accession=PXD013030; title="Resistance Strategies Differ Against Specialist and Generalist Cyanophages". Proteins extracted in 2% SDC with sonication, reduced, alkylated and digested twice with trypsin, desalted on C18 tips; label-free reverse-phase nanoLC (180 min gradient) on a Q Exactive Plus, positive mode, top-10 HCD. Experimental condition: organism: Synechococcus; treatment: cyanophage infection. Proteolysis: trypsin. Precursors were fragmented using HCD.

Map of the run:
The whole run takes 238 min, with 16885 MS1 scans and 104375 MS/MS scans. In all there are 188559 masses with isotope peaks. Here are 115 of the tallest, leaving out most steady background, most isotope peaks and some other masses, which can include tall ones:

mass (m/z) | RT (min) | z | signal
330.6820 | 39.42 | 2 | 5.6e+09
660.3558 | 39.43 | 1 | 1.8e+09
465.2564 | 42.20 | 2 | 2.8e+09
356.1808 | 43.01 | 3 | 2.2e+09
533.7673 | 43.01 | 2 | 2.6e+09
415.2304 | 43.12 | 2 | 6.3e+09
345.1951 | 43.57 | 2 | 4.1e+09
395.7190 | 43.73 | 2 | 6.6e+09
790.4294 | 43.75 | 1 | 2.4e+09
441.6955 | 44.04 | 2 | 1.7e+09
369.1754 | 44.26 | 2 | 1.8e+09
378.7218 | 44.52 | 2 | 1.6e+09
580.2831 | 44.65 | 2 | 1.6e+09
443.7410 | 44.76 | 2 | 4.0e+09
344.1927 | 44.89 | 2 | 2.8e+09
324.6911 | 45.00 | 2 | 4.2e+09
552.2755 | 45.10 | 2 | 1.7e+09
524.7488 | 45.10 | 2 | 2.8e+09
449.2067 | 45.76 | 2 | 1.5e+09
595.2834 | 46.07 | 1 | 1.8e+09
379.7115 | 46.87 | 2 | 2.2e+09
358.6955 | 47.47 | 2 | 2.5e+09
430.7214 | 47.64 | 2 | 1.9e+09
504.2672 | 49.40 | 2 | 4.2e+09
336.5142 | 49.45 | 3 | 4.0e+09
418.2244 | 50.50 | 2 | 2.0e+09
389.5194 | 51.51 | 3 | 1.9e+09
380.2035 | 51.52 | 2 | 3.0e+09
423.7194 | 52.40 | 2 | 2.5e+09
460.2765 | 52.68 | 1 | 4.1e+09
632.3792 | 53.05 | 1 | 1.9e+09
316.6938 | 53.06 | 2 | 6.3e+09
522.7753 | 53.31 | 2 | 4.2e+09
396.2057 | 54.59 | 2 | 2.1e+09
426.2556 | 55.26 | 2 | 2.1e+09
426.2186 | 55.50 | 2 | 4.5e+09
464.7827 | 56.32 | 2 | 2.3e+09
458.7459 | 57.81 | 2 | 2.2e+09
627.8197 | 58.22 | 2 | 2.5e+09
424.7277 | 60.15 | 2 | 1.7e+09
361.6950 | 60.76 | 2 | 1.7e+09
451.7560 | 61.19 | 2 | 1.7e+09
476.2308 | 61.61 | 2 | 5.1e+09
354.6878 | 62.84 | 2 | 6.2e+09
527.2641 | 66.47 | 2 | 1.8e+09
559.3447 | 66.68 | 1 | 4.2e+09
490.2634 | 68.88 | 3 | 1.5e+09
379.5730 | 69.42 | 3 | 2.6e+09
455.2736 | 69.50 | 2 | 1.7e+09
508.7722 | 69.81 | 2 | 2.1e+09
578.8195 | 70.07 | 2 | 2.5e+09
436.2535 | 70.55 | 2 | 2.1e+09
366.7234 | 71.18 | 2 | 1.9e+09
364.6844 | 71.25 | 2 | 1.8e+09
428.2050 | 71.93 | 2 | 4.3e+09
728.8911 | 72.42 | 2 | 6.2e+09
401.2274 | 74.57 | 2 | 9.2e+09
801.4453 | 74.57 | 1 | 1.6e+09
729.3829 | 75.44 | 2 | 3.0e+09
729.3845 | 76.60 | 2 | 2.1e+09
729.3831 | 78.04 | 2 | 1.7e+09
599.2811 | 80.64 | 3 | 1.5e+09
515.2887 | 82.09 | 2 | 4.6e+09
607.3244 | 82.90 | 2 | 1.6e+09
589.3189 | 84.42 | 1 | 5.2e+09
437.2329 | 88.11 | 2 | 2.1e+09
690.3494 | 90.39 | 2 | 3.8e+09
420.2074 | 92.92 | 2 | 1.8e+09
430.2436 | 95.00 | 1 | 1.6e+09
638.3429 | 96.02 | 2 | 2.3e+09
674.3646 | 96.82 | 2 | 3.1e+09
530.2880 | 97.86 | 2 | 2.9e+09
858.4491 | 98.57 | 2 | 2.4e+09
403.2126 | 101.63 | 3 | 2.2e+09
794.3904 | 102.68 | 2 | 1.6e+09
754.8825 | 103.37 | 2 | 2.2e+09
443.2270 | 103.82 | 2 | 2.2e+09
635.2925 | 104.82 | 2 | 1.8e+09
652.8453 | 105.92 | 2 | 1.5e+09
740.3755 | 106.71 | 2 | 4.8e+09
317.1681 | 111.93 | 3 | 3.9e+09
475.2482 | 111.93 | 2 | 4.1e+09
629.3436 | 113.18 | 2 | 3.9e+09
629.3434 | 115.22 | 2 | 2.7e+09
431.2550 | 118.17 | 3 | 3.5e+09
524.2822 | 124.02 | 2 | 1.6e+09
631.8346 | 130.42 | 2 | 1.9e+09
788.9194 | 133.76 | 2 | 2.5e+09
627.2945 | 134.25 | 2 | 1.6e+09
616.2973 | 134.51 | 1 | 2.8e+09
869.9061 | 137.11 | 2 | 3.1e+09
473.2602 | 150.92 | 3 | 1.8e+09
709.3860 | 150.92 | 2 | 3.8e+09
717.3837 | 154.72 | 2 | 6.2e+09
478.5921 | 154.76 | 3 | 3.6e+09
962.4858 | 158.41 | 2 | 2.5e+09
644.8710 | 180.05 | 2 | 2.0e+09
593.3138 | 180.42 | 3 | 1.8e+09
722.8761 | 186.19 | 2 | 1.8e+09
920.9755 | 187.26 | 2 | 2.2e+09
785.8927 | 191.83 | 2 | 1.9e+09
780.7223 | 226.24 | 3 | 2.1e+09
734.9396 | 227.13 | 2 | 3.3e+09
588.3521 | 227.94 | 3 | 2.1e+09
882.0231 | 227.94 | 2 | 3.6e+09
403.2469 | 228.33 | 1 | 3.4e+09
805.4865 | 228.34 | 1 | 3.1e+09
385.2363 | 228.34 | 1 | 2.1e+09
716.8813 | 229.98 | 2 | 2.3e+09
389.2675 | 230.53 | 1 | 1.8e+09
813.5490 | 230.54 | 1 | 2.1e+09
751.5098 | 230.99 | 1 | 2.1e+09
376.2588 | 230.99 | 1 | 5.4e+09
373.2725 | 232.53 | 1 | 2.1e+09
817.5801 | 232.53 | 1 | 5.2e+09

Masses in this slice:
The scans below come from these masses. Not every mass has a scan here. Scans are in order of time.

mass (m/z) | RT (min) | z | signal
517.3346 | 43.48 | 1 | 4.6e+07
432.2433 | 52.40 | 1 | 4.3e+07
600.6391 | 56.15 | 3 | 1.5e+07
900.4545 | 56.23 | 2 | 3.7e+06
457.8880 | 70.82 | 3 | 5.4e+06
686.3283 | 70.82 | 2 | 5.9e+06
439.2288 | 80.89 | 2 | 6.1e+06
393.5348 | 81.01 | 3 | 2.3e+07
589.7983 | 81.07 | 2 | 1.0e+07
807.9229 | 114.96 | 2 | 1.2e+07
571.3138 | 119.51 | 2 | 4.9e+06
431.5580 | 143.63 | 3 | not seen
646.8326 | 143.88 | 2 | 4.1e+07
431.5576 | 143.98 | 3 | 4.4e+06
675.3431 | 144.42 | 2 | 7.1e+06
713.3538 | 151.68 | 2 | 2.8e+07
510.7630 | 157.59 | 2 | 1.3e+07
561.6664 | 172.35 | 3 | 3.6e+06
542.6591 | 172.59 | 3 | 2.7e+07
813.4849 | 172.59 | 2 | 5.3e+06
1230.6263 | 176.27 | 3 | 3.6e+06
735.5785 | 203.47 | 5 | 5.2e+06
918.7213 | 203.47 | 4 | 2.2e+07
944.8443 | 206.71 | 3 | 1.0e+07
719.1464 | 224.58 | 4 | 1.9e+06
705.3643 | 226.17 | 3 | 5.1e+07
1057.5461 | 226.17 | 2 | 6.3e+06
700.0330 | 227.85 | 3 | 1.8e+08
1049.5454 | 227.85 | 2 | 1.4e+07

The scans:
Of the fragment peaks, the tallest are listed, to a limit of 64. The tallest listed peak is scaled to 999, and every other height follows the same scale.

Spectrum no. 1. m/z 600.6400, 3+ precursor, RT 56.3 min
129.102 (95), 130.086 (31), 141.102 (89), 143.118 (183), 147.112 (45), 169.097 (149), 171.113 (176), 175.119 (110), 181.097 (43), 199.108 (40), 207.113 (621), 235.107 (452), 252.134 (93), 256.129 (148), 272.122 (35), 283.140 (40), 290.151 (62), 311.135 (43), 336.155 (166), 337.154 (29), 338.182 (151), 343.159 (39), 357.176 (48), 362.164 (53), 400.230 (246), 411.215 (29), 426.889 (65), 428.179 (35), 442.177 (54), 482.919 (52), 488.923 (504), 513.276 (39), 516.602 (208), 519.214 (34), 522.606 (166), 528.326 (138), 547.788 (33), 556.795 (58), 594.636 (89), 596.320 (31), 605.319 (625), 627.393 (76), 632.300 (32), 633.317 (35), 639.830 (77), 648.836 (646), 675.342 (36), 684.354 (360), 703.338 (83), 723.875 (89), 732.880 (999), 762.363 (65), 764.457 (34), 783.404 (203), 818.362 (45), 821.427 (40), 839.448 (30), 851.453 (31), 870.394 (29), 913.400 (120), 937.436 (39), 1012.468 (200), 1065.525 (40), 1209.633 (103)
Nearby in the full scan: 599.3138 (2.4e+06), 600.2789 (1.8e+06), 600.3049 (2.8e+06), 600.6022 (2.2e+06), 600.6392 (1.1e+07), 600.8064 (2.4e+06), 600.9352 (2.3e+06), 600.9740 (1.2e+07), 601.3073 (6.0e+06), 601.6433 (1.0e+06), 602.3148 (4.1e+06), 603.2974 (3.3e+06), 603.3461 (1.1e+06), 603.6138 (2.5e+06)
Fragment matches: 141.102: int(PA-CO) | 169.097: int(PA) | 171.113: int(TP-CO) | 175.119: y1 | 181.097: int(TP-H2O) | 199.108: int(TP) | 207.113: a2 | 235.107: b2 | 256.129: int(PAS) | 272.122: int(SPS) | 336.155: b3 | 343.159: int(ASPS) | 357.176: int(TPAS) | 400.230: y3 | 488.923: y14^3+ | 513.276: y9^2+ | 522.606: y15^3+ | 528.326: y4 | 547.788: y10-H2O^2+ | 556.795: y10^2+ | 594.636: precursor-H2O^3+ | 596.320: y11-H2O^2+ | 605.319: y11^2+ | 627.393: y5 | 639.830: y12-H2O^2+ | 648.836: y12^2+ | 684.354: y13^2+ | 723.875: y14-H2O^2+ | 732.880: y14^2+ | 764.457: y6 | 783.404: y15^2+ | 1209.633: y11
Sequences that fit:
  SFTPASPSSSSHVKPQR (confidence 99%)

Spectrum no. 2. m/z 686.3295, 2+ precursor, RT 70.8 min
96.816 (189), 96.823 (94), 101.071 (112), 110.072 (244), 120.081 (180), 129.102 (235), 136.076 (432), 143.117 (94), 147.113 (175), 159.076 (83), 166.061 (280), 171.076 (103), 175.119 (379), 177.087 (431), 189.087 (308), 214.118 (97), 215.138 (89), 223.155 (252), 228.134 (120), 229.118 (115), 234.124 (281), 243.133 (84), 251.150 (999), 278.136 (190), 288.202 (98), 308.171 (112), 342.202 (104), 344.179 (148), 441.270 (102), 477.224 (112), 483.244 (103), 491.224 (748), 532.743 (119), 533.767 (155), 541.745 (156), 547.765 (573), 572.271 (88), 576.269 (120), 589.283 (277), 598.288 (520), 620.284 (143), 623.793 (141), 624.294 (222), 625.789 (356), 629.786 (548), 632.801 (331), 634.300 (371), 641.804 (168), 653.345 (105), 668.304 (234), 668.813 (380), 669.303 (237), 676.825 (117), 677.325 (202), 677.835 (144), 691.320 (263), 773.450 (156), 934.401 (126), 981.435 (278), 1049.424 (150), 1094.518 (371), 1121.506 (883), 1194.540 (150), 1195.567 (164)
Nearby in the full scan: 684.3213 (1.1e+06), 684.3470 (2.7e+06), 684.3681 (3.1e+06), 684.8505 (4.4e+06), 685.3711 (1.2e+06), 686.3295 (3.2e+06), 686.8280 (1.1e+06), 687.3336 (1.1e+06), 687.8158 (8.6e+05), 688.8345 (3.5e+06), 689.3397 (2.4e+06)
Fragment matches: 110.072: imm(H) | 159.076: y2-H2O | 171.076: int(TS-H2O) | 177.087: y2 | 189.087: int(TS) | 215.138: int(IT) | 223.155: a2 | 243.133: int(EI) | 251.150: b2 | 278.136: y3 | 308.171: b3 | 344.179: int(EIT) | 491.224: b8^2+ | 532.743: y9^2+ | 547.765: b9^2+ | 572.271: int(PMEIT) | 589.283: b10-H2O^2+ | 598.288: b10^2+ | 629.786: y11^2+ | 632.801: b11-H2O^2+ | 641.804: b11^2+ | 677.325: precursor-H2O^2+ | 981.435: b8 | 1094.518: b9 | 1121.506: y10 | 1195.567: b10
Sequences that fit:
  LHGC(cam)RPMEITSA (confidence 99%)

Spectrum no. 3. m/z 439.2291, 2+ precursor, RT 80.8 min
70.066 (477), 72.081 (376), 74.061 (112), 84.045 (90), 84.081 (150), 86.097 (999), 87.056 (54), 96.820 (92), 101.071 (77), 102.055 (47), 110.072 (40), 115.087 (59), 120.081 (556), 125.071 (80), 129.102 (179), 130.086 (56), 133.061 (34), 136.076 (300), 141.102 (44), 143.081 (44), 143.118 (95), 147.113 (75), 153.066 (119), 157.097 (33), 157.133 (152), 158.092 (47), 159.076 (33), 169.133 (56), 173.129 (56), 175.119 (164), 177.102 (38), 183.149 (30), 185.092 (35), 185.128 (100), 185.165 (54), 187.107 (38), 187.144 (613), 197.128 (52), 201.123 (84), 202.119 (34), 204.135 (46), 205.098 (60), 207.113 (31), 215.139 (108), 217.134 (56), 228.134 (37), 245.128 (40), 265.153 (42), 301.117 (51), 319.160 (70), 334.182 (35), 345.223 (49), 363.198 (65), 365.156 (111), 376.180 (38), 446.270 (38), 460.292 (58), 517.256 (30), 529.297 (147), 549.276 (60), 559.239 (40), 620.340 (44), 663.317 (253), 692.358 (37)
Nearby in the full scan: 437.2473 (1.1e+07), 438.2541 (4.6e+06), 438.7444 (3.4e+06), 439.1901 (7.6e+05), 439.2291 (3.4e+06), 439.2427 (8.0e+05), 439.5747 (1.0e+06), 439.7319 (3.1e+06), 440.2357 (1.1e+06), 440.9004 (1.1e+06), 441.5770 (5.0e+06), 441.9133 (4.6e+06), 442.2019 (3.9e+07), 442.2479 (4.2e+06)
Fragment matches: 74.061: a1 | 86.097: imm(L/I) | 87.056: imm(N) | 158.092: y1-NH3 | 175.119: y1 | 187.144: a2 | 197.128: b2-H2O | 215.139: b2 | 363.198: y3 | 549.276: y4 | 663.317: y5
Sequences that fit:
  TINWTSR (confidence 55%)

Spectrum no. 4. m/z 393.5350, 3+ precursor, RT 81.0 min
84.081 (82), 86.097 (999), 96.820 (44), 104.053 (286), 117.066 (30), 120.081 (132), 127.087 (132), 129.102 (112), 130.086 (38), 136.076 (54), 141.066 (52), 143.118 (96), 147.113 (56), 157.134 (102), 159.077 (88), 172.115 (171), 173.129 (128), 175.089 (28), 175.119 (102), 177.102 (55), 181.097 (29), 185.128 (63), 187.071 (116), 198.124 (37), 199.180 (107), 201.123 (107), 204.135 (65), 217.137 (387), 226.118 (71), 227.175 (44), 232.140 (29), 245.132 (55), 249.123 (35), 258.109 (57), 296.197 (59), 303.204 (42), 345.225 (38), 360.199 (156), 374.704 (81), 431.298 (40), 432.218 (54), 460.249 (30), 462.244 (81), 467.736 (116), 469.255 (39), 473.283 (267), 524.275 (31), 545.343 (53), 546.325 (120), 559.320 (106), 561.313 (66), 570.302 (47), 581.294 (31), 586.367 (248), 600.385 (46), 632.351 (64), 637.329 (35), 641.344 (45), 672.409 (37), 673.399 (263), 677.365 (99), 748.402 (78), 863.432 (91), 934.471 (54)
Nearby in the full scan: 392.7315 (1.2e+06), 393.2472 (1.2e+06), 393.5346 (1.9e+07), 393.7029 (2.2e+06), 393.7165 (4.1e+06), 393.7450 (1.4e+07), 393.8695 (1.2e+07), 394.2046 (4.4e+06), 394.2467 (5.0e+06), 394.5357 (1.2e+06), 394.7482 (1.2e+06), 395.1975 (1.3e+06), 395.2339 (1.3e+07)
Fragment matches: 84.081: imm(K-NH3) | 86.097: imm(L/I) | 104.053: imm(M) | 129.102: y1-H2O | 130.086: y1-NH3 | 147.113: y1 | 157.134: int(IA-CO) | 159.077: int(AD-CO) | 185.128: int(IA) | 187.071: int(AD) | 204.135: y2 | 217.137: a2 | 245.132: b2 | 258.109: int(ADA) | 303.204: y3 | 374.704: y7^2+ | 431.298: y4 | 432.218: y8^2+ | 467.736: y9^2+ | 524.275: y10^2+ | 546.325: y5 | 677.365: y6 | 748.402: y7 | 863.432: y8 | 934.471: y9
Sequences that fit:
  MIADAMDKVGK (confidence 99%)

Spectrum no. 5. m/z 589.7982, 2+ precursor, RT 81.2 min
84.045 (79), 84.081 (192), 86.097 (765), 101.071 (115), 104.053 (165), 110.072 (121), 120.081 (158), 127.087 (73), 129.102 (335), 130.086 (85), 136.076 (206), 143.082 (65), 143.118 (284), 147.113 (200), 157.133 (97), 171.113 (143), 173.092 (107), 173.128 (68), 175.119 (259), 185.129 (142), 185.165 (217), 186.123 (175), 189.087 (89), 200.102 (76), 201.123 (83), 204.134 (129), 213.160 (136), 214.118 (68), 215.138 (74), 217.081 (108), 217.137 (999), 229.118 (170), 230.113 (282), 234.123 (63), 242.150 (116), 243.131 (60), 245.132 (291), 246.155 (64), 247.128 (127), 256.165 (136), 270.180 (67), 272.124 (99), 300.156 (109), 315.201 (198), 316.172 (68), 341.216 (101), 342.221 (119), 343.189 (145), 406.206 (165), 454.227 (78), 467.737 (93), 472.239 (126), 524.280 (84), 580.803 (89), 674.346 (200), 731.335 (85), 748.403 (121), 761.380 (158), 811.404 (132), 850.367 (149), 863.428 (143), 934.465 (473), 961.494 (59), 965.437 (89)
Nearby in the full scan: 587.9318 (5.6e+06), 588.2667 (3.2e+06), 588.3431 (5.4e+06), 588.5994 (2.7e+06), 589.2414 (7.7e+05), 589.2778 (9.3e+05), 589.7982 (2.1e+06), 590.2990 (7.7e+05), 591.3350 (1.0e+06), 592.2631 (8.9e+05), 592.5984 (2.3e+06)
Same neutral mass as scan 4, in a different charge state and at about the same time. Recurring here: scan 4's b2, y1, y2, y7, y8, y9, y9^2+ and y10^2+.
Fragment matches: 84.081: imm(K-NH3) | 86.097: imm(L/I) | 104.053: imm(M) | 129.102: y1-H2O | 130.086: y1-NH3 | 147.113: y1 | 186.123: y2-H2O | 204.134: y2 | 217.137: a2 | 245.132: b2 | 300.156: int(IAD) | 316.172: b3 | 467.737: y9^2+ | 524.280: y10^2+ | 748.403: y7 | 863.428: y8 | 934.465: y9
Sequences that fit:
  MIADAMDKVGK (confidence 99%)

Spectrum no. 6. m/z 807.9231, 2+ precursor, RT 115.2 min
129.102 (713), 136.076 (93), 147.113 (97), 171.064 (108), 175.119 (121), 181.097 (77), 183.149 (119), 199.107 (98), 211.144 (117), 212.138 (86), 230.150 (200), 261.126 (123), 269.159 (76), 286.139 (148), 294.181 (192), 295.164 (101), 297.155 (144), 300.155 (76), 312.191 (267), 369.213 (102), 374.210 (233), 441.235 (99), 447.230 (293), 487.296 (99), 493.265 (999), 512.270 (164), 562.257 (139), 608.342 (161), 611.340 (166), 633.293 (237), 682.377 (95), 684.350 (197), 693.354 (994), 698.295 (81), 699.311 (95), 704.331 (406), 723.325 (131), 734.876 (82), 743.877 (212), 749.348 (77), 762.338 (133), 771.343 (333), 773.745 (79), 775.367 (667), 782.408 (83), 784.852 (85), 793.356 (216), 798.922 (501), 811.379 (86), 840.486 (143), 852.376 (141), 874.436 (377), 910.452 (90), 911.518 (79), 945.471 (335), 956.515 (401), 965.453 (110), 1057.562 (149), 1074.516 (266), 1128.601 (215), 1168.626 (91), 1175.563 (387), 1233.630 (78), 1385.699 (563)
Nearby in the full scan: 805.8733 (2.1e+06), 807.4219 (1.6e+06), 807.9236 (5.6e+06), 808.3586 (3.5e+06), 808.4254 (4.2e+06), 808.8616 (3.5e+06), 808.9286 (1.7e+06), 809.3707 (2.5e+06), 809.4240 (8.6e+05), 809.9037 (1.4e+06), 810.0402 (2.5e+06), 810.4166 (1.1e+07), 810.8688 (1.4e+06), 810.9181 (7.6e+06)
Fragment matches: 175.119: y1 | 181.097: int(TP-H2O) | 183.149: int(PL-CO) | 199.107: int(TP) | 211.144: int(PL) | 212.138: b2-H2O | 230.150: b2 | 294.181: int(TPL-H2O) | 300.155: int(EAV) | 312.191: int(TPL) | 441.235: int(PLTE) | 447.230: y4 | 512.270: int(PLTEA) | 562.257: y5 | 611.340: int(PLTEAV) | 633.293: y6 | 684.350: y14-H2O^2+ | 693.354: y14^2+ | 704.331: y7 | 734.876: y15-H2O^2+ | 743.877: y15^2+ | 775.367: y8 | 798.922: precursor-H2O^2+ | 840.486: b8 | 874.436: y9 | 911.518: b9 | 945.471: y10 | 1074.516: y11 | 1168.626: b12 | 1175.563: y12 | 1385.699: y14
Sequences that fit:
  KTPLTEAVAAADSQGR (confidence 99%)

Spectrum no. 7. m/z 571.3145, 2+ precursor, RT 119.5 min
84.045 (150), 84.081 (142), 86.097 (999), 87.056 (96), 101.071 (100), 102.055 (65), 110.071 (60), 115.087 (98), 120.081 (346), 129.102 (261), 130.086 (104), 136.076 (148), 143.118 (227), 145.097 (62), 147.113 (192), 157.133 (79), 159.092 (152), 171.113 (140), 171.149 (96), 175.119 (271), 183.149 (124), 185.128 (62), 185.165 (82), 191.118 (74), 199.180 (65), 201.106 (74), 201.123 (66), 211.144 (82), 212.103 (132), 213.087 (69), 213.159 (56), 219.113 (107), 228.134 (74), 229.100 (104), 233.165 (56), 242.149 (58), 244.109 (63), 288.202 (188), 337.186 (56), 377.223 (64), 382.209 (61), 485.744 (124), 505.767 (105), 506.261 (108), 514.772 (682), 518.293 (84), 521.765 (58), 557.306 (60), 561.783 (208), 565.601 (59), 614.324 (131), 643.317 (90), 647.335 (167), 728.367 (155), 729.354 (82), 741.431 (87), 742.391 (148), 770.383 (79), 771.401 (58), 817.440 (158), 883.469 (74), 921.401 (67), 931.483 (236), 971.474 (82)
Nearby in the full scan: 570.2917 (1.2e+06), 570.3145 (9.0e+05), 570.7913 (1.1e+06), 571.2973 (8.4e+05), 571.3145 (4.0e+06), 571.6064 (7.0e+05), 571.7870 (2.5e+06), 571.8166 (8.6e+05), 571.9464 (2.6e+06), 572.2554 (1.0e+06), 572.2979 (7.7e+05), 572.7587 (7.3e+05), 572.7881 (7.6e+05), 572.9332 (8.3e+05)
Fragment matches: 84.045: imm(E-H2O) | 86.097: imm(L/I) | 87.056: imm(N) | 102.055: imm(E) | 175.119: y1 | 183.149: a2 | 211.144: b2 | 288.202: y2 | 382.209: b4 | 505.767: y9-H2O^2+ | 506.261: y9-NH3^2+ | 514.772: y9^2+ | 518.293: y4 | 647.335: y5 | 817.440: y7 | 931.483: y8
Sequences that fit:
  LPNGLETELR (confidence 99%)
Further peaks fit a co-eluting peptide: GLGWNGPDVAR/2 at m/z 571.29, with 171.113: b2 | 228.134: b3 | 557.306: y5 | 614.324: y6 | 728.367: y7 | 971.474: y9

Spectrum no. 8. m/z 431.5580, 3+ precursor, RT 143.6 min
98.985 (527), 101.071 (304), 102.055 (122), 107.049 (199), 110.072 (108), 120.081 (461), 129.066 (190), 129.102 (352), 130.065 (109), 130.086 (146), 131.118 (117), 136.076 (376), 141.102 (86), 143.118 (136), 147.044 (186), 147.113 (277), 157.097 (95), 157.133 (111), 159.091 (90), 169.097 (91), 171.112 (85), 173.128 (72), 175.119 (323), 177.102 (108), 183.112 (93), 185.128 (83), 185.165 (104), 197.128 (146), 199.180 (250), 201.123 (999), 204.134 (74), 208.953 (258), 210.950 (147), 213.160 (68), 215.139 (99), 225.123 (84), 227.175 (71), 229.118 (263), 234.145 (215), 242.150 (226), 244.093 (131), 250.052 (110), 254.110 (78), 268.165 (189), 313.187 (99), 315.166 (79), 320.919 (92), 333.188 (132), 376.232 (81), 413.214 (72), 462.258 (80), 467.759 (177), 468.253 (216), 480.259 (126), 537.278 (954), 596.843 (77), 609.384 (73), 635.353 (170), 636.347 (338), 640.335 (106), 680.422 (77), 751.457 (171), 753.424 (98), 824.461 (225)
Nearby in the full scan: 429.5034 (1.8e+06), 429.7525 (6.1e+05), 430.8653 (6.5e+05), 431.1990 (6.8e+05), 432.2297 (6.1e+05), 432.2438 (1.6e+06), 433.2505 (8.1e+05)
Fragment matches: 101.071: a2 | 120.081: imm(F) | 129.066: b2 | 175.119: y1 | 244.093: b3 | 313.187: int(NVV) | 315.166: int(LSN) | 333.188: y3 | 480.259: y4 | 537.278: y5 | 636.347: y6
Sequences that fit:
  GADLSNVVGFASR (confidence 99%)

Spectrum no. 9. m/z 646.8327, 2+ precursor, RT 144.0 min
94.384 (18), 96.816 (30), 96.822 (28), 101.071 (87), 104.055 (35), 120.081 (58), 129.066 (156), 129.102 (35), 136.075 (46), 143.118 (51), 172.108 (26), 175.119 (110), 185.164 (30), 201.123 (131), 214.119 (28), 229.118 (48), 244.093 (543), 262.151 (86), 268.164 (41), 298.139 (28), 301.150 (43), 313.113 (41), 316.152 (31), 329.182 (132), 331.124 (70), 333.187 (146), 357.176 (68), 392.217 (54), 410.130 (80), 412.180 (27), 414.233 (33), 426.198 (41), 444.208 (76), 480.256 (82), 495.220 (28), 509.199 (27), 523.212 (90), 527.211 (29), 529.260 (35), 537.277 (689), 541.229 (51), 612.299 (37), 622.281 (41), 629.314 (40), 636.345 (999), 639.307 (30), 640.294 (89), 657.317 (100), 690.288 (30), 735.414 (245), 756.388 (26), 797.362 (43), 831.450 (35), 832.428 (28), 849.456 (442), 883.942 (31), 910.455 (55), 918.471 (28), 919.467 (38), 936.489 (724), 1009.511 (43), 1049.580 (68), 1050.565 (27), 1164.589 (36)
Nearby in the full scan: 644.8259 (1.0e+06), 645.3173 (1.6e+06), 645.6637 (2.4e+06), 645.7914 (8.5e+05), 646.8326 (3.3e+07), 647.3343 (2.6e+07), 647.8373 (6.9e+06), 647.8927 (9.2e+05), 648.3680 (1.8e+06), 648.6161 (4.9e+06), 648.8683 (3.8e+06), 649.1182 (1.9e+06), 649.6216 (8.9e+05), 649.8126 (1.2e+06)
Same neutral mass as scan 8, at another charge and at about the same time. Shared peaks include scan 8's b2, b3, y1, y3, y4, y5 and y6.
Fragment matches: 101.071: a2 | 120.081: imm(F) | 129.066: b2 | 175.119: y1 | 201.123: int(LS) | 214.119: int(NV) | 229.118: int(DL) | 244.093: b3 | 262.151: y2 | 298.139: int(DLS-H2O) | 301.150: int(SNV) | 316.152: int(DLS) | 329.182: a4 | 333.187: y3 | 357.176: b4 | 414.233: int(LSNV) | 426.198: b5-H2O | 444.208: b5 | 480.256: y4 | 537.277: y5 | 541.229: b6-NH3 | 636.345: y6 | 639.307: b7-H2O | 640.294: b7-NH3 | 657.317: b7 | 735.414: y7 | 756.388: b8 | 831.450: y8-H2O | 832.428: y8-NH3 | 849.456: y8 | 918.471: y9-H2O | 919.467: y9-NH3 | 936.489: y9 | 1049.580: y10 | 1164.589: y11
Sequences that fit:
  GADLSNVVGFASR (confidence 99%)

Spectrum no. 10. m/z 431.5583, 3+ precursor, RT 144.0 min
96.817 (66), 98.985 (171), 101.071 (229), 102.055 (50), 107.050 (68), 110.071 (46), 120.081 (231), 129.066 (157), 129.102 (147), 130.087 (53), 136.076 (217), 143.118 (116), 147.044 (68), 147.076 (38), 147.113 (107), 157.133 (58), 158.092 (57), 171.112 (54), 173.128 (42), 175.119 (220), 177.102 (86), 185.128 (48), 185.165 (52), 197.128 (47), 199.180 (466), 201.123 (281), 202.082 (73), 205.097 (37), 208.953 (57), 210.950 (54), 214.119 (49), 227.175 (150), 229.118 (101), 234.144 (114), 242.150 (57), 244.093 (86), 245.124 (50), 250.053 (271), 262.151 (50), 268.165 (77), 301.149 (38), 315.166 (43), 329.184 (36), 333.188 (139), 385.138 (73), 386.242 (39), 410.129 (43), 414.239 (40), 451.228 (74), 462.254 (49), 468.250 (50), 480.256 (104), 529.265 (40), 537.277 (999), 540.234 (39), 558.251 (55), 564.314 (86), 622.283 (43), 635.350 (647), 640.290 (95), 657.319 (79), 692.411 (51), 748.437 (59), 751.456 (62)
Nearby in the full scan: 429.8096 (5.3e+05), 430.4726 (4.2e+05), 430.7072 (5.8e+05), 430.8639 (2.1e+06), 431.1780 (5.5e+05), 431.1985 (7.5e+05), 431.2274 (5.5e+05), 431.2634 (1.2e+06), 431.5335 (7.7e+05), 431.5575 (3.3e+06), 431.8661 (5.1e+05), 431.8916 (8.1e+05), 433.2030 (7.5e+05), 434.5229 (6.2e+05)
Same precursor as scan 8 and at about the same time. Shared peaks include scan 8's b2, b3, y1, y3, y4 and y5.
Fragment matches: 101.071: a2 | 120.081: imm(F) | 129.066: b2 | 158.092: y1-NH3 | 175.119: y1 | 244.093: b3 | 245.124: y2-NH3 | 262.151: y2 | 301.149: int(SNV) | 315.166: int(LSN) | 333.188: y3 | 480.256: y4 | 537.277: y5 | 558.251: b6 | 640.290: b7-NH3 | 657.319: b7
Sequences that fit:
  GADLSNVVGFASR (confidence 99%)

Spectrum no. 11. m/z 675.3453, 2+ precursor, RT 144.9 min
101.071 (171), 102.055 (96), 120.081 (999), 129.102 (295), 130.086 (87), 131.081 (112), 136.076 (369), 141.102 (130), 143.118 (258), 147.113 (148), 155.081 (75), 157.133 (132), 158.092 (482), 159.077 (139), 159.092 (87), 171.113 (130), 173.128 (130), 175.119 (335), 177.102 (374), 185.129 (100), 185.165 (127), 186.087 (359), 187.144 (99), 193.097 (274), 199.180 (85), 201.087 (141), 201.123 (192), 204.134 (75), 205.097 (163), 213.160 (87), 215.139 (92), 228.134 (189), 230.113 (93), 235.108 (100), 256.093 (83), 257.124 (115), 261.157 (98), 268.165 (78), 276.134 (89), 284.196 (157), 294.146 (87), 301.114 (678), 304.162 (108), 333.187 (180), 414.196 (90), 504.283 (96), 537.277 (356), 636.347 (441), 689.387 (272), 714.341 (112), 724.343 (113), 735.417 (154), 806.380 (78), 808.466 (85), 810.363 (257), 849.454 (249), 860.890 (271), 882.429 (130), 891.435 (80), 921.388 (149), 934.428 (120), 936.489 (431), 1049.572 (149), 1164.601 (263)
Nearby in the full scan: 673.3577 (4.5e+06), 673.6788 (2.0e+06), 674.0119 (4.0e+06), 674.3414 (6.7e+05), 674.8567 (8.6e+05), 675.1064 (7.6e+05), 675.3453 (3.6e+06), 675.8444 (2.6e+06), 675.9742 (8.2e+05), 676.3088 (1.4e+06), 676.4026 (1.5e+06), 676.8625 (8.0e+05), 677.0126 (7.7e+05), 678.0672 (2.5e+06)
Against scan 10, the neutral mass is about 57.02 Da heavier. Recurring here: scan 10's y1, y3 and y5. Shifted by that mass: scan 10's b2 to 186.087, b3 to 301.114, b7 to 714.341.
Fragment matches: 120.081: imm(F) | 131.081: int(AS-CO) | 158.092: a2 | 159.077: int(AS) | 173.128: int(LS-CO) | 175.119: y1 | 177.102: int(GF-CO) | 186.087: b2 | 201.123: int(LS) | 205.097: int(GF) | 276.134: int(GFA) | 301.114: b3 | 333.187: y3 | 414.196: b4 | 537.277: y5 | 636.347: y6 | 714.341: b7 | 735.417: y7 | 849.454: y8 | 936.489: y9 | 1049.572: y10 | 1164.601: y11
Sequences that fit:
  (cam)-GADLSNVVGFASR (confidence 70%)

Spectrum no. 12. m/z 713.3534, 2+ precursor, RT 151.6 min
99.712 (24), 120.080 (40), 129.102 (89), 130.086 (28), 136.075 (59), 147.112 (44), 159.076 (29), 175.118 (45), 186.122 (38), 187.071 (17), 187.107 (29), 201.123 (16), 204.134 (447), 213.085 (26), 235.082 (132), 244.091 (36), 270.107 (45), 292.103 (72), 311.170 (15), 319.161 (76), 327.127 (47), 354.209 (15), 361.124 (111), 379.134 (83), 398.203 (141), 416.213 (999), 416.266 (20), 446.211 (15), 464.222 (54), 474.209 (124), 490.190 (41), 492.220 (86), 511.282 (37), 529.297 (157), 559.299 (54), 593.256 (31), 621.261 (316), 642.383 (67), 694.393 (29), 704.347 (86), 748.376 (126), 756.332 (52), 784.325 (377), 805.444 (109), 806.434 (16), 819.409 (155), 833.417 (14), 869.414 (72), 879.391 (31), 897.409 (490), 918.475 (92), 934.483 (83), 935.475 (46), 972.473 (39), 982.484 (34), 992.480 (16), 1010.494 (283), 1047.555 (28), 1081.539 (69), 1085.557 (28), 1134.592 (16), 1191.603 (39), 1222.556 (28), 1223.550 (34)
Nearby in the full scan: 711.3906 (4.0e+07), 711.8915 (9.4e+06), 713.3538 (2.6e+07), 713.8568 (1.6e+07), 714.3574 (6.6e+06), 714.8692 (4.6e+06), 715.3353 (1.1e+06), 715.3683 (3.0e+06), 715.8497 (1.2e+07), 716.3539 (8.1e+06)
Fragment matches: 129.102: y1-H2O | 130.086: y1-NH3 | 136.075: imm(Y) | 147.112: y1 | 186.122: y2-H2O | 187.107: y2-NH3 | 201.123: int(SL) | 204.134: y2 | 213.085: int(PD) | 235.082: b2 | 270.107: int(PDG) | 292.103: b3 | 319.161: y3 | 361.124: b4-H2O | 379.134: b4 | 398.203: y4-H2O | 416.213: y4 | 464.222: a5 | 474.209: b5-H2O | 492.220: b5 | 511.282: y5-H2O | 529.297: y5 | 621.261: b6 | 642.383: y6 | 704.347: precursor-H2O^2+ | 756.332: a7 | 784.325: b7 | 805.444: y7 | 869.414: a8 | 879.391: b8-H2O | 897.409: b8 | 934.483: y8 | 992.480: b9-H2O | 1010.494: b9 | 1134.592: y10
Sequences that fit:
  HN(-nh3)GSLEYLLPDGK (confidence 75%)

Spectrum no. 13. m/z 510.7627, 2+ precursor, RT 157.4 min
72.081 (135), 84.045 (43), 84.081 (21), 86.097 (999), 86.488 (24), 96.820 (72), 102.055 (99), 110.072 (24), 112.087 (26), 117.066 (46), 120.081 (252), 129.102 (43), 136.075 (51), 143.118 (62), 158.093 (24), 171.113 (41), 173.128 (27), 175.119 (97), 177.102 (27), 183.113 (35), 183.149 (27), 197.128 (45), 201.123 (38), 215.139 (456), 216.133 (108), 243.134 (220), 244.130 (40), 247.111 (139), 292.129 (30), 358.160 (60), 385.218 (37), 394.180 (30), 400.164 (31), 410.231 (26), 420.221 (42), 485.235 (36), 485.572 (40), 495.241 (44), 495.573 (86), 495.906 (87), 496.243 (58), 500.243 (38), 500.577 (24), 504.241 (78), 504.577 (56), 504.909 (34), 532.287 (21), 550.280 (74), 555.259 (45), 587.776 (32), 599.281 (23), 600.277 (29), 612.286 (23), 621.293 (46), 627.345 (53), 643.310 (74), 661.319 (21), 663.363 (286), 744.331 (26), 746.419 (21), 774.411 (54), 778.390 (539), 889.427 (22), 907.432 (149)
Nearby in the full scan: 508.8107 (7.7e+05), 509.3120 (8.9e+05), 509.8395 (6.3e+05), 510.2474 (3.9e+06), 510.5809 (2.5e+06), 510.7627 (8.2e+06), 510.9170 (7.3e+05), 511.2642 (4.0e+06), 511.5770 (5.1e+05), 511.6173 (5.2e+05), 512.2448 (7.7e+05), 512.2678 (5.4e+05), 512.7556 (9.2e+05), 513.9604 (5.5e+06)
Fragment matches: 84.045: imm(E-H2O) | 86.097: imm(L/I) | 102.055: imm(E) | 112.087: imm(R-NH3) | 120.081: imm(F) | 215.139: a2 | 243.134: b2 | 247.111: y2 | 358.160: b3 | 385.218: int(DIR) | 394.180: y3 | 532.287: int(DIRF) | 550.280: y4 | 627.345: b5 | 663.363: y5 | 746.419: a6 | 774.411: b6 | 778.390: y6 | 889.427: y7-H2O | 907.432: y7
Sequences that fit:
  LEDIRFPM (confidence 99%)

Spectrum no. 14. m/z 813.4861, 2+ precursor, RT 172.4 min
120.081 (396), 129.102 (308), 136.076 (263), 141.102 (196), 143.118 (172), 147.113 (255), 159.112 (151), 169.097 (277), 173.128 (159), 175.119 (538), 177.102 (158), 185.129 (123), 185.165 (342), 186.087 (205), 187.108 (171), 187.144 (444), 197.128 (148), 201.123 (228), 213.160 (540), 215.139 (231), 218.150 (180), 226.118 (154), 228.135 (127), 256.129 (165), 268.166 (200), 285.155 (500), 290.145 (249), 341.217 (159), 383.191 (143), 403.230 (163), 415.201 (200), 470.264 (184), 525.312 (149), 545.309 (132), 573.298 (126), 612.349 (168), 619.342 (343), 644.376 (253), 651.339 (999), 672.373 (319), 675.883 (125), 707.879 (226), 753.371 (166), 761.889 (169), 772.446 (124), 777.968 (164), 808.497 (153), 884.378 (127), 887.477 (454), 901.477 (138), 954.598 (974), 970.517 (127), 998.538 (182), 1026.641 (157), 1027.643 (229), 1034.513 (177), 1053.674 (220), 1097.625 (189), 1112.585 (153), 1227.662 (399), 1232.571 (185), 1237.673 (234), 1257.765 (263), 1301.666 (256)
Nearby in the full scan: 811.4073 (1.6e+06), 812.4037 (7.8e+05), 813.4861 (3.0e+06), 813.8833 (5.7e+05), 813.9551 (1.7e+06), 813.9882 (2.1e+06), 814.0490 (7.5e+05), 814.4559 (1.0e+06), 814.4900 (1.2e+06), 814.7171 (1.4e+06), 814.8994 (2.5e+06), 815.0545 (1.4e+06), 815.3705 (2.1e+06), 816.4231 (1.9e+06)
Fragment matches: 120.081: imm(F) | 129.102: y1-H2O | 141.102: a2 | 147.113: y1 | 169.097: b2 | 201.123: y2-NH3 | 218.150: y2 | 228.135: a3 | 256.129: b3 | 525.312: b11-H2O^2+ | 545.309: a6 | 573.298: b6 | 644.376: a7 | 672.373: b7 | 777.968: y15^2+ | 954.598: y9 | 1053.674: y10 | 1257.765: y12
Sequences that fit:
  APSLGFVPLKGDILAK (confidence 99%)

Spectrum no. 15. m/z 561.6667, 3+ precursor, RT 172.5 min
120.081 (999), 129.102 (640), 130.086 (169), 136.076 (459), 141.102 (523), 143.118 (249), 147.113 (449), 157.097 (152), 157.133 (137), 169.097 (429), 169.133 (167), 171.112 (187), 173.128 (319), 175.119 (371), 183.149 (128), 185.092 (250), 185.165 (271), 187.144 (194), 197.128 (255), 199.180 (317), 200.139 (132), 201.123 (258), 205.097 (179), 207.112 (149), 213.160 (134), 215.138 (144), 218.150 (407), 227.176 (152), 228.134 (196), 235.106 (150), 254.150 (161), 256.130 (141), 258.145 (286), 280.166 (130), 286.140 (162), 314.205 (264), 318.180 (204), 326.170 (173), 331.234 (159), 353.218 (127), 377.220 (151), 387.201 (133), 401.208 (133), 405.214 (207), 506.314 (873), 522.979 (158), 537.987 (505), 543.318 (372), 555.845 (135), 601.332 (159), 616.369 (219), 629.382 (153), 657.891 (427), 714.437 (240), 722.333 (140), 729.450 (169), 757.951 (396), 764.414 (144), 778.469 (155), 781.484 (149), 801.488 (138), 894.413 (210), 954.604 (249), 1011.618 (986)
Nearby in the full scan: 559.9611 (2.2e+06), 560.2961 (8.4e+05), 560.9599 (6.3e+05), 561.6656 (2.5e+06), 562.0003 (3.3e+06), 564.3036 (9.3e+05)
Compared with scan 14, the neutral mass is about 57.02 Da heavier. Recurring here: that scan's b2, b3, y1 and y2. Shifted by that mass: scan 14's y9 to 1011.618.
Fragment matches: 120.081: imm(F) | 129.102: y1-H2O | 130.086: y1-NH3 | 141.102: a2 | 143.118: int(LG-CO) | 147.113: y1 | 157.097: int(PS-CO) | 169.097: b2 | 169.133: int(VP-CO) | 171.112: int(LG) | 185.092: int(PS) | 197.128: int(VP) | 199.180: int(IL-CO) | 200.139: y2-H2O | 201.123: y2-NH3 | 205.097: int(GF) | 218.150: y2 | 227.176: int(IL) | 228.134: a3 | 256.130: b3 | 258.145: int(SLG) | 286.140: int(GDI) | 314.205: y3-NH3 | 318.180: int(LGF) | 331.234: y3 | 405.214: int(SLGF) | 506.314: y9^2+ | 537.987: y15^3+ | 555.845: y10^2+ | 601.332: int(PSLGFV) | 616.369: y6 | 629.382: y11^2+ | 657.891: y12^2+ | 714.437: y13^2+ | 757.951: y14^2+ | 801.488: y7 | 1011.618: y9
Sequences that fit:
  APSLGFVPLK(cam)GDILAK (confidence 70%)

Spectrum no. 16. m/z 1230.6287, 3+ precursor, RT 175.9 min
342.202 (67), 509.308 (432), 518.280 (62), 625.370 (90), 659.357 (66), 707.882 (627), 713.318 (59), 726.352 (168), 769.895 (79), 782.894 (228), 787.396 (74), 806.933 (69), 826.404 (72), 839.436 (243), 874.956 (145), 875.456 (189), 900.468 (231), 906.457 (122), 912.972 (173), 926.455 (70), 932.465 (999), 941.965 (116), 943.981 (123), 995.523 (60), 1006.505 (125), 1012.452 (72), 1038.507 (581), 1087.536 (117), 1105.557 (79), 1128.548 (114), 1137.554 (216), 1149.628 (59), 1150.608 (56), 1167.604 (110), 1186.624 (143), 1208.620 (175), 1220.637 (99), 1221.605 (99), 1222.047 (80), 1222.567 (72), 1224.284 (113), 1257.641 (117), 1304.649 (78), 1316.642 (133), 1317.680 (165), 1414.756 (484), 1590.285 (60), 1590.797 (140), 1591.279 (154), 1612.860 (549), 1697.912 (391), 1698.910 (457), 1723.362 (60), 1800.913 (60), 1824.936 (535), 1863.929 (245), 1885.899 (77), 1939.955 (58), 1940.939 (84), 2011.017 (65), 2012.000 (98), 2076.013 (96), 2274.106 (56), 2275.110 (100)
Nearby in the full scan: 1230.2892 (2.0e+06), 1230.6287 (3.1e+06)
Fragment matches: 342.202: int(EIV) | 509.308: y5 | 659.357: y13^2+ | 707.882: y14^2+ | 726.352: b12^2+ | 782.894: b13^2+ | 806.933: y16^2+ | 839.436: b14^2+ | 874.956: b15^2+ | 875.456: b15^2+ isotope | 912.972: y18^2+ | 926.455: b8 | 932.465: b16^2+ | 1038.507: b18^2+ | 1128.548: b20-H2O^2+ | 1137.554: b20^2+ | 1167.604: b10 | 1208.620: precursor-CH4SO^3+ | 1224.284: precursor-NH3^3+ | 1304.649: b11 | 1316.642: y25-NH3^2+ | 1414.756: y14 | 1590.285: b29^2+ | 1590.797: b29^2+ isotope | 1612.860: y16 | 1824.936: y18 | 1863.929: b16 | 1939.955: y19 | 2011.017: y20 | 2012.000: b18-CH4SO | 2076.013: b18 | 2274.106: b20 | 2275.110: b20 isotope
Sequences that fit:
  DSERPEIVLQHM(ox)LIADPDPTPPPEGVSLEPPAPK as its M+2 isotope (confidence 90%)

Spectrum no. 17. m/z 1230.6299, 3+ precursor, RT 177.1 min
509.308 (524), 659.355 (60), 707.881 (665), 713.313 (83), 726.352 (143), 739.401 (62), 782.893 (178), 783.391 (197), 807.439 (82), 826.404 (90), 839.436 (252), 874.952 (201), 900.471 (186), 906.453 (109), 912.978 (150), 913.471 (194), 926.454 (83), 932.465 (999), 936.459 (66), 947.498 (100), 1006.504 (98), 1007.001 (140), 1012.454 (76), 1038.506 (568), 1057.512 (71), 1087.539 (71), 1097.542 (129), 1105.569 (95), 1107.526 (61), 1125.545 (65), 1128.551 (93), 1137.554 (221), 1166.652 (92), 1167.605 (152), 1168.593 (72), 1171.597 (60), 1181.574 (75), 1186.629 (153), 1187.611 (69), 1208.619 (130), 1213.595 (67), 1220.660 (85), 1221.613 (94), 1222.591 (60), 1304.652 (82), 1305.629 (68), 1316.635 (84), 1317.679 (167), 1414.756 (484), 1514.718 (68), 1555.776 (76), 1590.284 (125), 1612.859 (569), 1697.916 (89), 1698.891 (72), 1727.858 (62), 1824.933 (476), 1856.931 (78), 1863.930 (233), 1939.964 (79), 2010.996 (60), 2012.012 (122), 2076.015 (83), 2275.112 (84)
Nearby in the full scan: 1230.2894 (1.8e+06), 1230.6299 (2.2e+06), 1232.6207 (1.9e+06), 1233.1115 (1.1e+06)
Fragment matches: 509.308: y5 | 659.355: y13^2+ | 707.881: y14^2+ | 726.352: b12^2+ | 782.893: b13^2+ | 783.391: b13^2+ isotope | 839.436: b14^2+ | 874.952: b15^2+ | 912.978: y18^2+ | 926.454: b8 | 932.465: b16^2+ | 1038.506: b18^2+ | 1128.551: b20-H2O^2+ | 1137.554: b20^2+ | 1167.605: b10 | 1208.619: precursor-CH4SO^3+ | 1220.660: y12 | 1304.652: b11 | 1316.635: y25-NH3^2+ | 1414.756: y14 | 1590.284: b29^2+ | 1612.859: y16 | 1824.933: y18 | 1863.930: b16 | 1939.964: y19 | 2010.996: y20 | 2012.012: b18-CH4SO | 2076.015: b18
Sequences that fit:
  DSERPEIVLQHM(ox)LIADPDPTPPPEGVSLEPPAPK as its M+2 isotope (confidence 90%)

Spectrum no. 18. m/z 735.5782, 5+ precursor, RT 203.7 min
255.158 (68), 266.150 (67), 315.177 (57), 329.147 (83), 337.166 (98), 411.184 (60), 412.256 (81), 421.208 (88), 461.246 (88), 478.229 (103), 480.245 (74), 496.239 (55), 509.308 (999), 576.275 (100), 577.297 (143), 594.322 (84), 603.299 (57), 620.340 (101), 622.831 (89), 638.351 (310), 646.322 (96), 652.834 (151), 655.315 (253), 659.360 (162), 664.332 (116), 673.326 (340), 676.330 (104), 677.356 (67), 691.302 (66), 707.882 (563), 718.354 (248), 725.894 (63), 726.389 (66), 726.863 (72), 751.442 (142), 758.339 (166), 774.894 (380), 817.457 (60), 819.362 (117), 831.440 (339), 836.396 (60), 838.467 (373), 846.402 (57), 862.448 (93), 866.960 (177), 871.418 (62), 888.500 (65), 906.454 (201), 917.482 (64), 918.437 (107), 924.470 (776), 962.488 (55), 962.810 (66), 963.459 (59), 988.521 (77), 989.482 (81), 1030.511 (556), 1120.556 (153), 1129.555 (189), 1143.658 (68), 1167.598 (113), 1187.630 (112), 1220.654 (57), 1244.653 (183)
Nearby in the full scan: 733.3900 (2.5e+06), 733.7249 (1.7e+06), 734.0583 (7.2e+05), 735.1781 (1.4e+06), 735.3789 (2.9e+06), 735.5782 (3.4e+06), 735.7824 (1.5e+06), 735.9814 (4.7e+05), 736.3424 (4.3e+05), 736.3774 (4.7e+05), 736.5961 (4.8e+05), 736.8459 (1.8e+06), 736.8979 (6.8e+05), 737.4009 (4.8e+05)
Fragment matches: 255.158: y5^2+ | 266.150: int(PPA) | 411.184: int(PDPT) | 412.256: y4 | 421.208: int(PPPE) | 478.229: int(PPPEG) | 480.245: int(PPEGV) | 509.308: y5 | 577.297: int(PPPEGV) | 620.340: y6-H2O | 638.351: y6 | 652.834: b11^2+ | 659.360: y13^2+ | 707.882: y14^2+ | 718.354: b12^2+ | 751.442: y7 | 774.894: b13^2+ | 831.440: b14^2+ | 838.467: y8 | 866.960: b15^2+ | 924.470: b16^2+ | 1030.511: b18^2+ | 1120.556: b20-H2O^2+ | 1129.555: b20^2+ | 1167.598: b10 | 1220.654: y12
Sequences that fit:
  DSERPEIVLQHMLIADPDPTPPPEGVSLEPPAPK as its M+2 isotope (confidence 90%)

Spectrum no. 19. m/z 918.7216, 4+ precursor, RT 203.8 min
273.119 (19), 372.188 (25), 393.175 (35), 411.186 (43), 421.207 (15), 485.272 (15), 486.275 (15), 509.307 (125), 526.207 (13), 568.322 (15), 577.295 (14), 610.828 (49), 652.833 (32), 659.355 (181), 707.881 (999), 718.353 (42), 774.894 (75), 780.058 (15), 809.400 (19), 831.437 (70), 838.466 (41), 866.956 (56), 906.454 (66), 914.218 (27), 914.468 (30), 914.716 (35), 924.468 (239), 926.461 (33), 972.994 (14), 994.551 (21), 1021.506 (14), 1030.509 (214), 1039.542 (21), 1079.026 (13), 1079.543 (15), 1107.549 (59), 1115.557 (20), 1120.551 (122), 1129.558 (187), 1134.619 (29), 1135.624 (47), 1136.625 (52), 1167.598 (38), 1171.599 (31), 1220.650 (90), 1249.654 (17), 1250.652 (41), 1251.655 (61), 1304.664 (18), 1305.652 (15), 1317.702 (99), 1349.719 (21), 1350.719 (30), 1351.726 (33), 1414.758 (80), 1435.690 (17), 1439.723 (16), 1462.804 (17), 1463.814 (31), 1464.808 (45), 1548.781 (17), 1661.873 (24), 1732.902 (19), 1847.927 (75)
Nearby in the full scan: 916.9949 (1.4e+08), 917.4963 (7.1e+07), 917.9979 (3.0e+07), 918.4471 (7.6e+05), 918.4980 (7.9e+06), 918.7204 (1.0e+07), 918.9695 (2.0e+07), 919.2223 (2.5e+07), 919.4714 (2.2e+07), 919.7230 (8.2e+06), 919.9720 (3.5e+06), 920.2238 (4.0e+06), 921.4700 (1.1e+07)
Fragment matches: 411.186: int(PDPT) | 421.207: int(PPPE) | 509.307: y5 | 577.295: int(PPPEGV) | 610.828: y12^2+ | 652.833: b11^2+ | 659.355: y13^2+ | 707.881: y14^2+ | 718.353: b12^2+ | 774.894: b13^2+ | 831.437: b14^2+ | 838.466: y8 | 866.956: b15^2+ | 914.218: precursor-H2O^4+ | 914.468: precursor-NH3^4+ | 914.716: precursor-NH3^4+ isotope | 924.468: b16^2+ | 926.461: b8 | 972.994: b17^2+ | 994.551: y10 | 1021.506: b18-H2O^2+ | 1030.509: b18^2+ | 1039.542: b9 | 1079.026: b19^2+ | 1120.551: b20-H2O^2+ | 1129.558: b20^2+ | 1167.598: b10 | 1220.650: y12 | 1304.664: b11 | 1317.702: y13 | 1414.758: y14 | 1435.690: b12 | 1548.781: b13 | 1661.873: b14 | 1732.902: b15 | 1847.927: b16
Sequences that fit:
  DSERPEIVLQHMLIADPDPTPPPEGVSLEPPAPK (confidence 99%)

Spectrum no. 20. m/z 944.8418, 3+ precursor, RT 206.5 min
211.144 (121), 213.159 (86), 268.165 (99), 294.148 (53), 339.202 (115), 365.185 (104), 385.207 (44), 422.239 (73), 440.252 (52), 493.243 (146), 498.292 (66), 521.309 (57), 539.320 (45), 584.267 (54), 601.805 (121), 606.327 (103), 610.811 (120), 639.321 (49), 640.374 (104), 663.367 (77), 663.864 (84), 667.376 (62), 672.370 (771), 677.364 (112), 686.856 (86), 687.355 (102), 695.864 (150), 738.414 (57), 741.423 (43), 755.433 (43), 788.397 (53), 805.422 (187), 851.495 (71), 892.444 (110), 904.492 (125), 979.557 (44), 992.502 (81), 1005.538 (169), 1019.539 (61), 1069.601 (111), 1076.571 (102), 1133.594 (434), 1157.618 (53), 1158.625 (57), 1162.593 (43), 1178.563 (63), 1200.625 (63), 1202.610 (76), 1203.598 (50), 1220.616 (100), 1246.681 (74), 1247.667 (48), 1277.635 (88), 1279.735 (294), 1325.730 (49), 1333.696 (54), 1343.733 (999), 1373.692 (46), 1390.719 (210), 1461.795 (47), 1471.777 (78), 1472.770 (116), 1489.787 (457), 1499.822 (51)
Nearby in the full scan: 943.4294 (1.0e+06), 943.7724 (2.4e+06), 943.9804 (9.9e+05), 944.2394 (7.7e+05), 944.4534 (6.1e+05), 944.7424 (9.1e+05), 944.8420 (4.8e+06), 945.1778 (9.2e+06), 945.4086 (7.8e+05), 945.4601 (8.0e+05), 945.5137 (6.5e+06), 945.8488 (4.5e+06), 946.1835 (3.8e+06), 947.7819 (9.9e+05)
Fragment matches: 211.144: int(PI) | 213.159: b2 | 268.165: int(PIG) | 294.148: y2 | 339.202: int(PIGA) | 365.185: y3 | 385.207: b4 | 440.252: int(PIGAT) | 493.243: y4 | 498.292: b5 | 539.320: int(PIGATV) | 601.805: b11-H2O^2+ | 606.327: y5 | 610.811: b11^2+ | 640.374: y13-CH4SO^2+ | 663.367: y13-H2O^2+ | 663.864: y13-NH3^2+ | 672.370: y13^2+ | 677.364: y6 | 686.856: b13-H2O^2+ | 687.355: b13-NH3^2+ | 695.864: b13^2+ | 741.423: y7-CH4SO | 755.433: b7 | 788.397: y7-NH3 | 805.422: y7 | 904.492: y8 | 1005.538: y9 | 1019.539: b9 | 1069.601: y11-CH4SO | 1076.571: y10 | 1202.610: b11-H2O | 1203.598: b11-NH3 | 1220.616: b11 | 1246.681: y12 | 1279.735: y13-CH4SO | 1325.730: y13-H2O | 1333.696: b12 | 1343.733: y13 | 1373.692: b13-NH3 | 1390.719: b13 | 1461.795: a14 | 1471.777: b14-H2O | 1472.770: b14-NH3 | 1489.787: b14 | 1499.822: y15
Sequences that fit:
  VLN(deam)GLKETYNSLGVPIGATVQAIQAM(ox)K (confidence 95%)

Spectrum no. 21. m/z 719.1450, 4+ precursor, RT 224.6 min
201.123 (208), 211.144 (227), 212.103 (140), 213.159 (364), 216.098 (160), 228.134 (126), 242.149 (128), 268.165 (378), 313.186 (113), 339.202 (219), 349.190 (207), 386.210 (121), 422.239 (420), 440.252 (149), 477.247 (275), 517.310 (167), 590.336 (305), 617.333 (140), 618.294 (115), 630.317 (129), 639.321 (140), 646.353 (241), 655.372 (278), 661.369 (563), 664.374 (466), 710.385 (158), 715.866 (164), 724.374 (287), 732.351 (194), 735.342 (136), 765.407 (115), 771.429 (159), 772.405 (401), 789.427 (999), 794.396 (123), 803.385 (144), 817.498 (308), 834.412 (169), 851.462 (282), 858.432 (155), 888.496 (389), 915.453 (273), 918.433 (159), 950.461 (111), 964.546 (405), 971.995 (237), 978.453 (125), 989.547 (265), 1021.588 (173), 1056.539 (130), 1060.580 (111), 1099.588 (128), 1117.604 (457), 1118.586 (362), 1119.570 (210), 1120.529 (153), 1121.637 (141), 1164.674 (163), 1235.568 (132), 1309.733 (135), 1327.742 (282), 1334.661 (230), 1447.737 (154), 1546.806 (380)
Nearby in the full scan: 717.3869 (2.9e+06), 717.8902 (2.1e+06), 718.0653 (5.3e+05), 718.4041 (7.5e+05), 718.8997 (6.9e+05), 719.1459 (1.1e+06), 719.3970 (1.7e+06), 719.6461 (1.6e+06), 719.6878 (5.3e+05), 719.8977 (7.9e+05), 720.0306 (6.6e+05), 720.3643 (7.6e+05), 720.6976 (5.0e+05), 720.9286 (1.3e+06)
Fragment matches: 201.123: int(SL) | 211.144: int(PI) | 213.159: b2 | 228.134: int(LN) | 242.149: int(IQ) | 268.165: int(PIG) | 313.186: int(QAI) | 339.202: int(PIGA) | 349.190: y3 | 440.252: int(PIGAT) | 477.247: y4 | 590.336: y5 | 630.317: b11-H2O^2+ | 639.321: b11^2+ | 655.372: y13-H2O^2+ | 661.369: y6 | 664.374: y13^2+ | 715.866: b13-NH3^2+ | 724.374: b13^2+ | 772.405: y7-NH3 | 789.427: y7 | 888.496: y8 | 989.547: y9 | 1060.580: y10 | 1099.588: y11-H2O | 1117.604: y11 | 1309.733: y13-H2O | 1327.742: y13 | 1447.737: b13 | 1546.806: b14
Sequences that fit:
  VLNGLK(cm)ETYNSLGVPIGATVQAIQAMK (confidence 65%)

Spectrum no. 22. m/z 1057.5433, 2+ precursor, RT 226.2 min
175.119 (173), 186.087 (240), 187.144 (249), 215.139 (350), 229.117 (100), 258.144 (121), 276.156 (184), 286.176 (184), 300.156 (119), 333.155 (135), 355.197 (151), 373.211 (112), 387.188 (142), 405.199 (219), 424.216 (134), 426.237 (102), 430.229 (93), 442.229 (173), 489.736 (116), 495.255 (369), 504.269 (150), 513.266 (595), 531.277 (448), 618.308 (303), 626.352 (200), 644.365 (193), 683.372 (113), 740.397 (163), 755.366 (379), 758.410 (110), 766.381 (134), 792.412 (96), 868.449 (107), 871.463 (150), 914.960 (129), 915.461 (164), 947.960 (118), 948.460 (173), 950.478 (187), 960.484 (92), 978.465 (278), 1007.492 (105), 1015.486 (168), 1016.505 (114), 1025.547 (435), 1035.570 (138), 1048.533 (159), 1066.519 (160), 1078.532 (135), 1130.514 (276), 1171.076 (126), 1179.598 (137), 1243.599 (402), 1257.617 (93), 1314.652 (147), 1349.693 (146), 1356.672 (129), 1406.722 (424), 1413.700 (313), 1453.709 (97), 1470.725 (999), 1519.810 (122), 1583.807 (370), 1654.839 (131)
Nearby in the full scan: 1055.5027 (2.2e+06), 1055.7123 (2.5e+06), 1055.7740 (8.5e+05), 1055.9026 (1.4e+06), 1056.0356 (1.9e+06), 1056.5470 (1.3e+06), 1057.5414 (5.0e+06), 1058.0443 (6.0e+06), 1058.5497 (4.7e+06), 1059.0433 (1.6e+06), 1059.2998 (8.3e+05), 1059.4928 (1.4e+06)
Fragment matches: 187.144: a2 | 215.139: b2 | 229.117: int(LD) | 258.144: y2-H2O | 276.156: y2 | 286.176: b3 | 355.197: b4-H2O | 373.211: b4 | 387.188: y3-H2O | 405.199: y3 | 442.229: b5-H2O | 504.269: y4 | 513.266: b6-H2O | 531.277: b6 | 618.308: y5 | 626.352: b7-H2O | 644.365: b7 | 683.372: b8-H2O | 740.397: b9-H2O | 755.366: y6 | 758.410: b9 | 792.412: y14^2+ | 868.449: y7 | 914.960: y17^2+ | 915.461: y17^2+ isotope | 950.478: y18^2+ | 1015.486: y8 | 1025.547: precursor-CH4SO^2+ | 1048.533: precursor-H2O^2+ | 1066.519: y9-CH4SO | 1130.514: y9 | 1179.598: y10-CH4SO | 1243.599: y10 | 1356.672: y11 | 1406.722: y13-CH4SO | 1413.700: y12 | 1453.709: y13-NH3 | 1470.725: y13 | 1519.810: y14-CH4SO | 1583.807: y14 | 1654.839: y15
Sequences that fit:
  TLASSAIGGILDM(ox)IHNVEEK (confidence 99%)

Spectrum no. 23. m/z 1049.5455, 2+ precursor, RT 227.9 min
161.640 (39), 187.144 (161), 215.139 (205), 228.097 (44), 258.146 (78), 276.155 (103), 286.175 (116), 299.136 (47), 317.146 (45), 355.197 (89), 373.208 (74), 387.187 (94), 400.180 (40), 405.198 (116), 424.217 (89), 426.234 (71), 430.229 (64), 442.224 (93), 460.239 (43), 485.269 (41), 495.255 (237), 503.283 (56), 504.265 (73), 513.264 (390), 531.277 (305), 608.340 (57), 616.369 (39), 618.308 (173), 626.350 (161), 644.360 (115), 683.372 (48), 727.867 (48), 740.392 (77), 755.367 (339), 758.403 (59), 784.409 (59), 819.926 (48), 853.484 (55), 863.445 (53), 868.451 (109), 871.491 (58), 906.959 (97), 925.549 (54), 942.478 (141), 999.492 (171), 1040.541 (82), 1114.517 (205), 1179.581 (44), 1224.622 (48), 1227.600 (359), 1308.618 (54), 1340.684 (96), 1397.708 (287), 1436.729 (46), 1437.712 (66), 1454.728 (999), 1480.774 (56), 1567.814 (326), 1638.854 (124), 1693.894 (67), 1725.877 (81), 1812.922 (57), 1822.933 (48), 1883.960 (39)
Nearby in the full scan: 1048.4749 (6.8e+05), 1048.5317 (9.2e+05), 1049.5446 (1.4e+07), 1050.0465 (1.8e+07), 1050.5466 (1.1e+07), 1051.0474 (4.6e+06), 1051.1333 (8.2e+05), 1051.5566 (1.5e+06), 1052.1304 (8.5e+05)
Relative to scan 22, the neutral mass is about 16.00 Da lighter. The peaks in common include that scan's b7, b9, y2, y3, y4, y5, y6 and y7. Moved by the same mass: that scan's y8 to 999.492, y9 to 1114.517, y10 to 1227.600, y11 to 1340.684, y12 to 1397.708.
Fragment matches: 187.144: a2 | 215.139: b2 | 258.146: y2-H2O | 276.155: y2 | 286.175: b3 | 317.146: int(ASSA) | 355.197: b4-H2O | 373.208: b4 | 387.187: y3-H2O | 405.198: y3 | 442.224: b5-H2O | 460.239: b5 | 503.283: a6 | 504.265: y4 | 513.264: b6-H2O | 531.277: b6 | 616.369: a7 | 618.308: y5 | 626.350: b7-H2O | 644.360: b7 | 683.372: b8-H2O | 727.867: y13^2+ | 740.392: b9-H2O | 755.367: y6 | 758.403: b9 | 784.409: y14^2+ | 819.926: y15^2+ | 853.484: b10-H2O | 863.445: y16^2+ | 868.451: y7 | 871.491: b10 | 906.959: y17^2+ | 942.478: y18^2+ | 999.492: y8 | 1040.541: precursor-H2O^2+ | 1114.517: y9 | 1227.600: y10 | 1340.684: y11 | 1397.708: y12 | 1436.729: y13-H2O | 1437.712: y13-NH3 | 1454.728: y13 | 1480.774: b15 | 1567.814: y14 | 1638.854: y15 | 1693.894: b17 | 1725.877: y16 | 1812.922: y17 | 1822.933: b18 | 1883.960: y18
Sequences that fit:
  TLASSAIGGILDMIHNVEEK (confidence 99%)

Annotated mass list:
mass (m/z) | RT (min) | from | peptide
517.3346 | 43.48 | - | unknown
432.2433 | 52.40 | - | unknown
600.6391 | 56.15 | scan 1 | SFTPASPSSSSHVKPQR
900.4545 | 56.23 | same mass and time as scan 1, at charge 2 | SFTPASPSSSSHVKPQR
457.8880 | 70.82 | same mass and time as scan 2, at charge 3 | LHGC(cam)RPMEITSA
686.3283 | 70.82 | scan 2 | LHGC(cam)RPMEITSA
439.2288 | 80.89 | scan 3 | TINWTSR (uncertain)
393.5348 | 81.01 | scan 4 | MIADAMDKVGK
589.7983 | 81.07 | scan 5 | MIADAMDKVGK
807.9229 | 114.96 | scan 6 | KTPLTEAVAAADSQGR
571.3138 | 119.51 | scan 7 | LPNGLETELR
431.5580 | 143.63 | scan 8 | GADLSNVVGFASR
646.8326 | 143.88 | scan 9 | GADLSNVVGFASR
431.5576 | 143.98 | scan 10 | GADLSNVVGFASR
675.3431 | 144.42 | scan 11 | (cam)-GADLSNVVGFASR (uncertain)
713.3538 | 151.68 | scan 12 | HN(-nh3)GSLEYLLPDGK (uncertain)
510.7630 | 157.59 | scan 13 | LEDIRFPM
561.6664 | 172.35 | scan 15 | APSLGFVPLK(cam)GDILAK (uncertain)
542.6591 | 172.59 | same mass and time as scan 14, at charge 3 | APSLGFVPLKGDILAK
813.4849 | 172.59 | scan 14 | APSLGFVPLKGDILAK
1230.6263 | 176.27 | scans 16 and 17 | DSERPEIVLQHM(ox)LIADPDPTPPPEGVSLEPPAPK as its M+2 isotope
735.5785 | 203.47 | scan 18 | DSERPEIVLQHMLIADPDPTPPPEGVSLEPPAPK as its M+2 isotope
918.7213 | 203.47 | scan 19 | DSERPEIVLQHMLIADPDPTPPPEGVSLEPPAPK
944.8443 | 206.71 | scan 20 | VLN(deam)GLKETYNSLGVPIGATVQAIQAM(ox)K
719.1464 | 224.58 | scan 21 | VLNGLK(cm)ETYNSLGVPIGATVQAIQAMK (uncertain)
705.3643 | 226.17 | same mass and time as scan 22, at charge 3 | TLASSAIGGILDM(ox)IHNVEEK
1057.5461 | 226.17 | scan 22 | TLASSAIGGILDM(ox)IHNVEEK
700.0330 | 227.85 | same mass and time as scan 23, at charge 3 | TLASSAIGGILDMIHNVEEK
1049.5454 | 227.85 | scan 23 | TLASSAIGGILDMIHNVEEK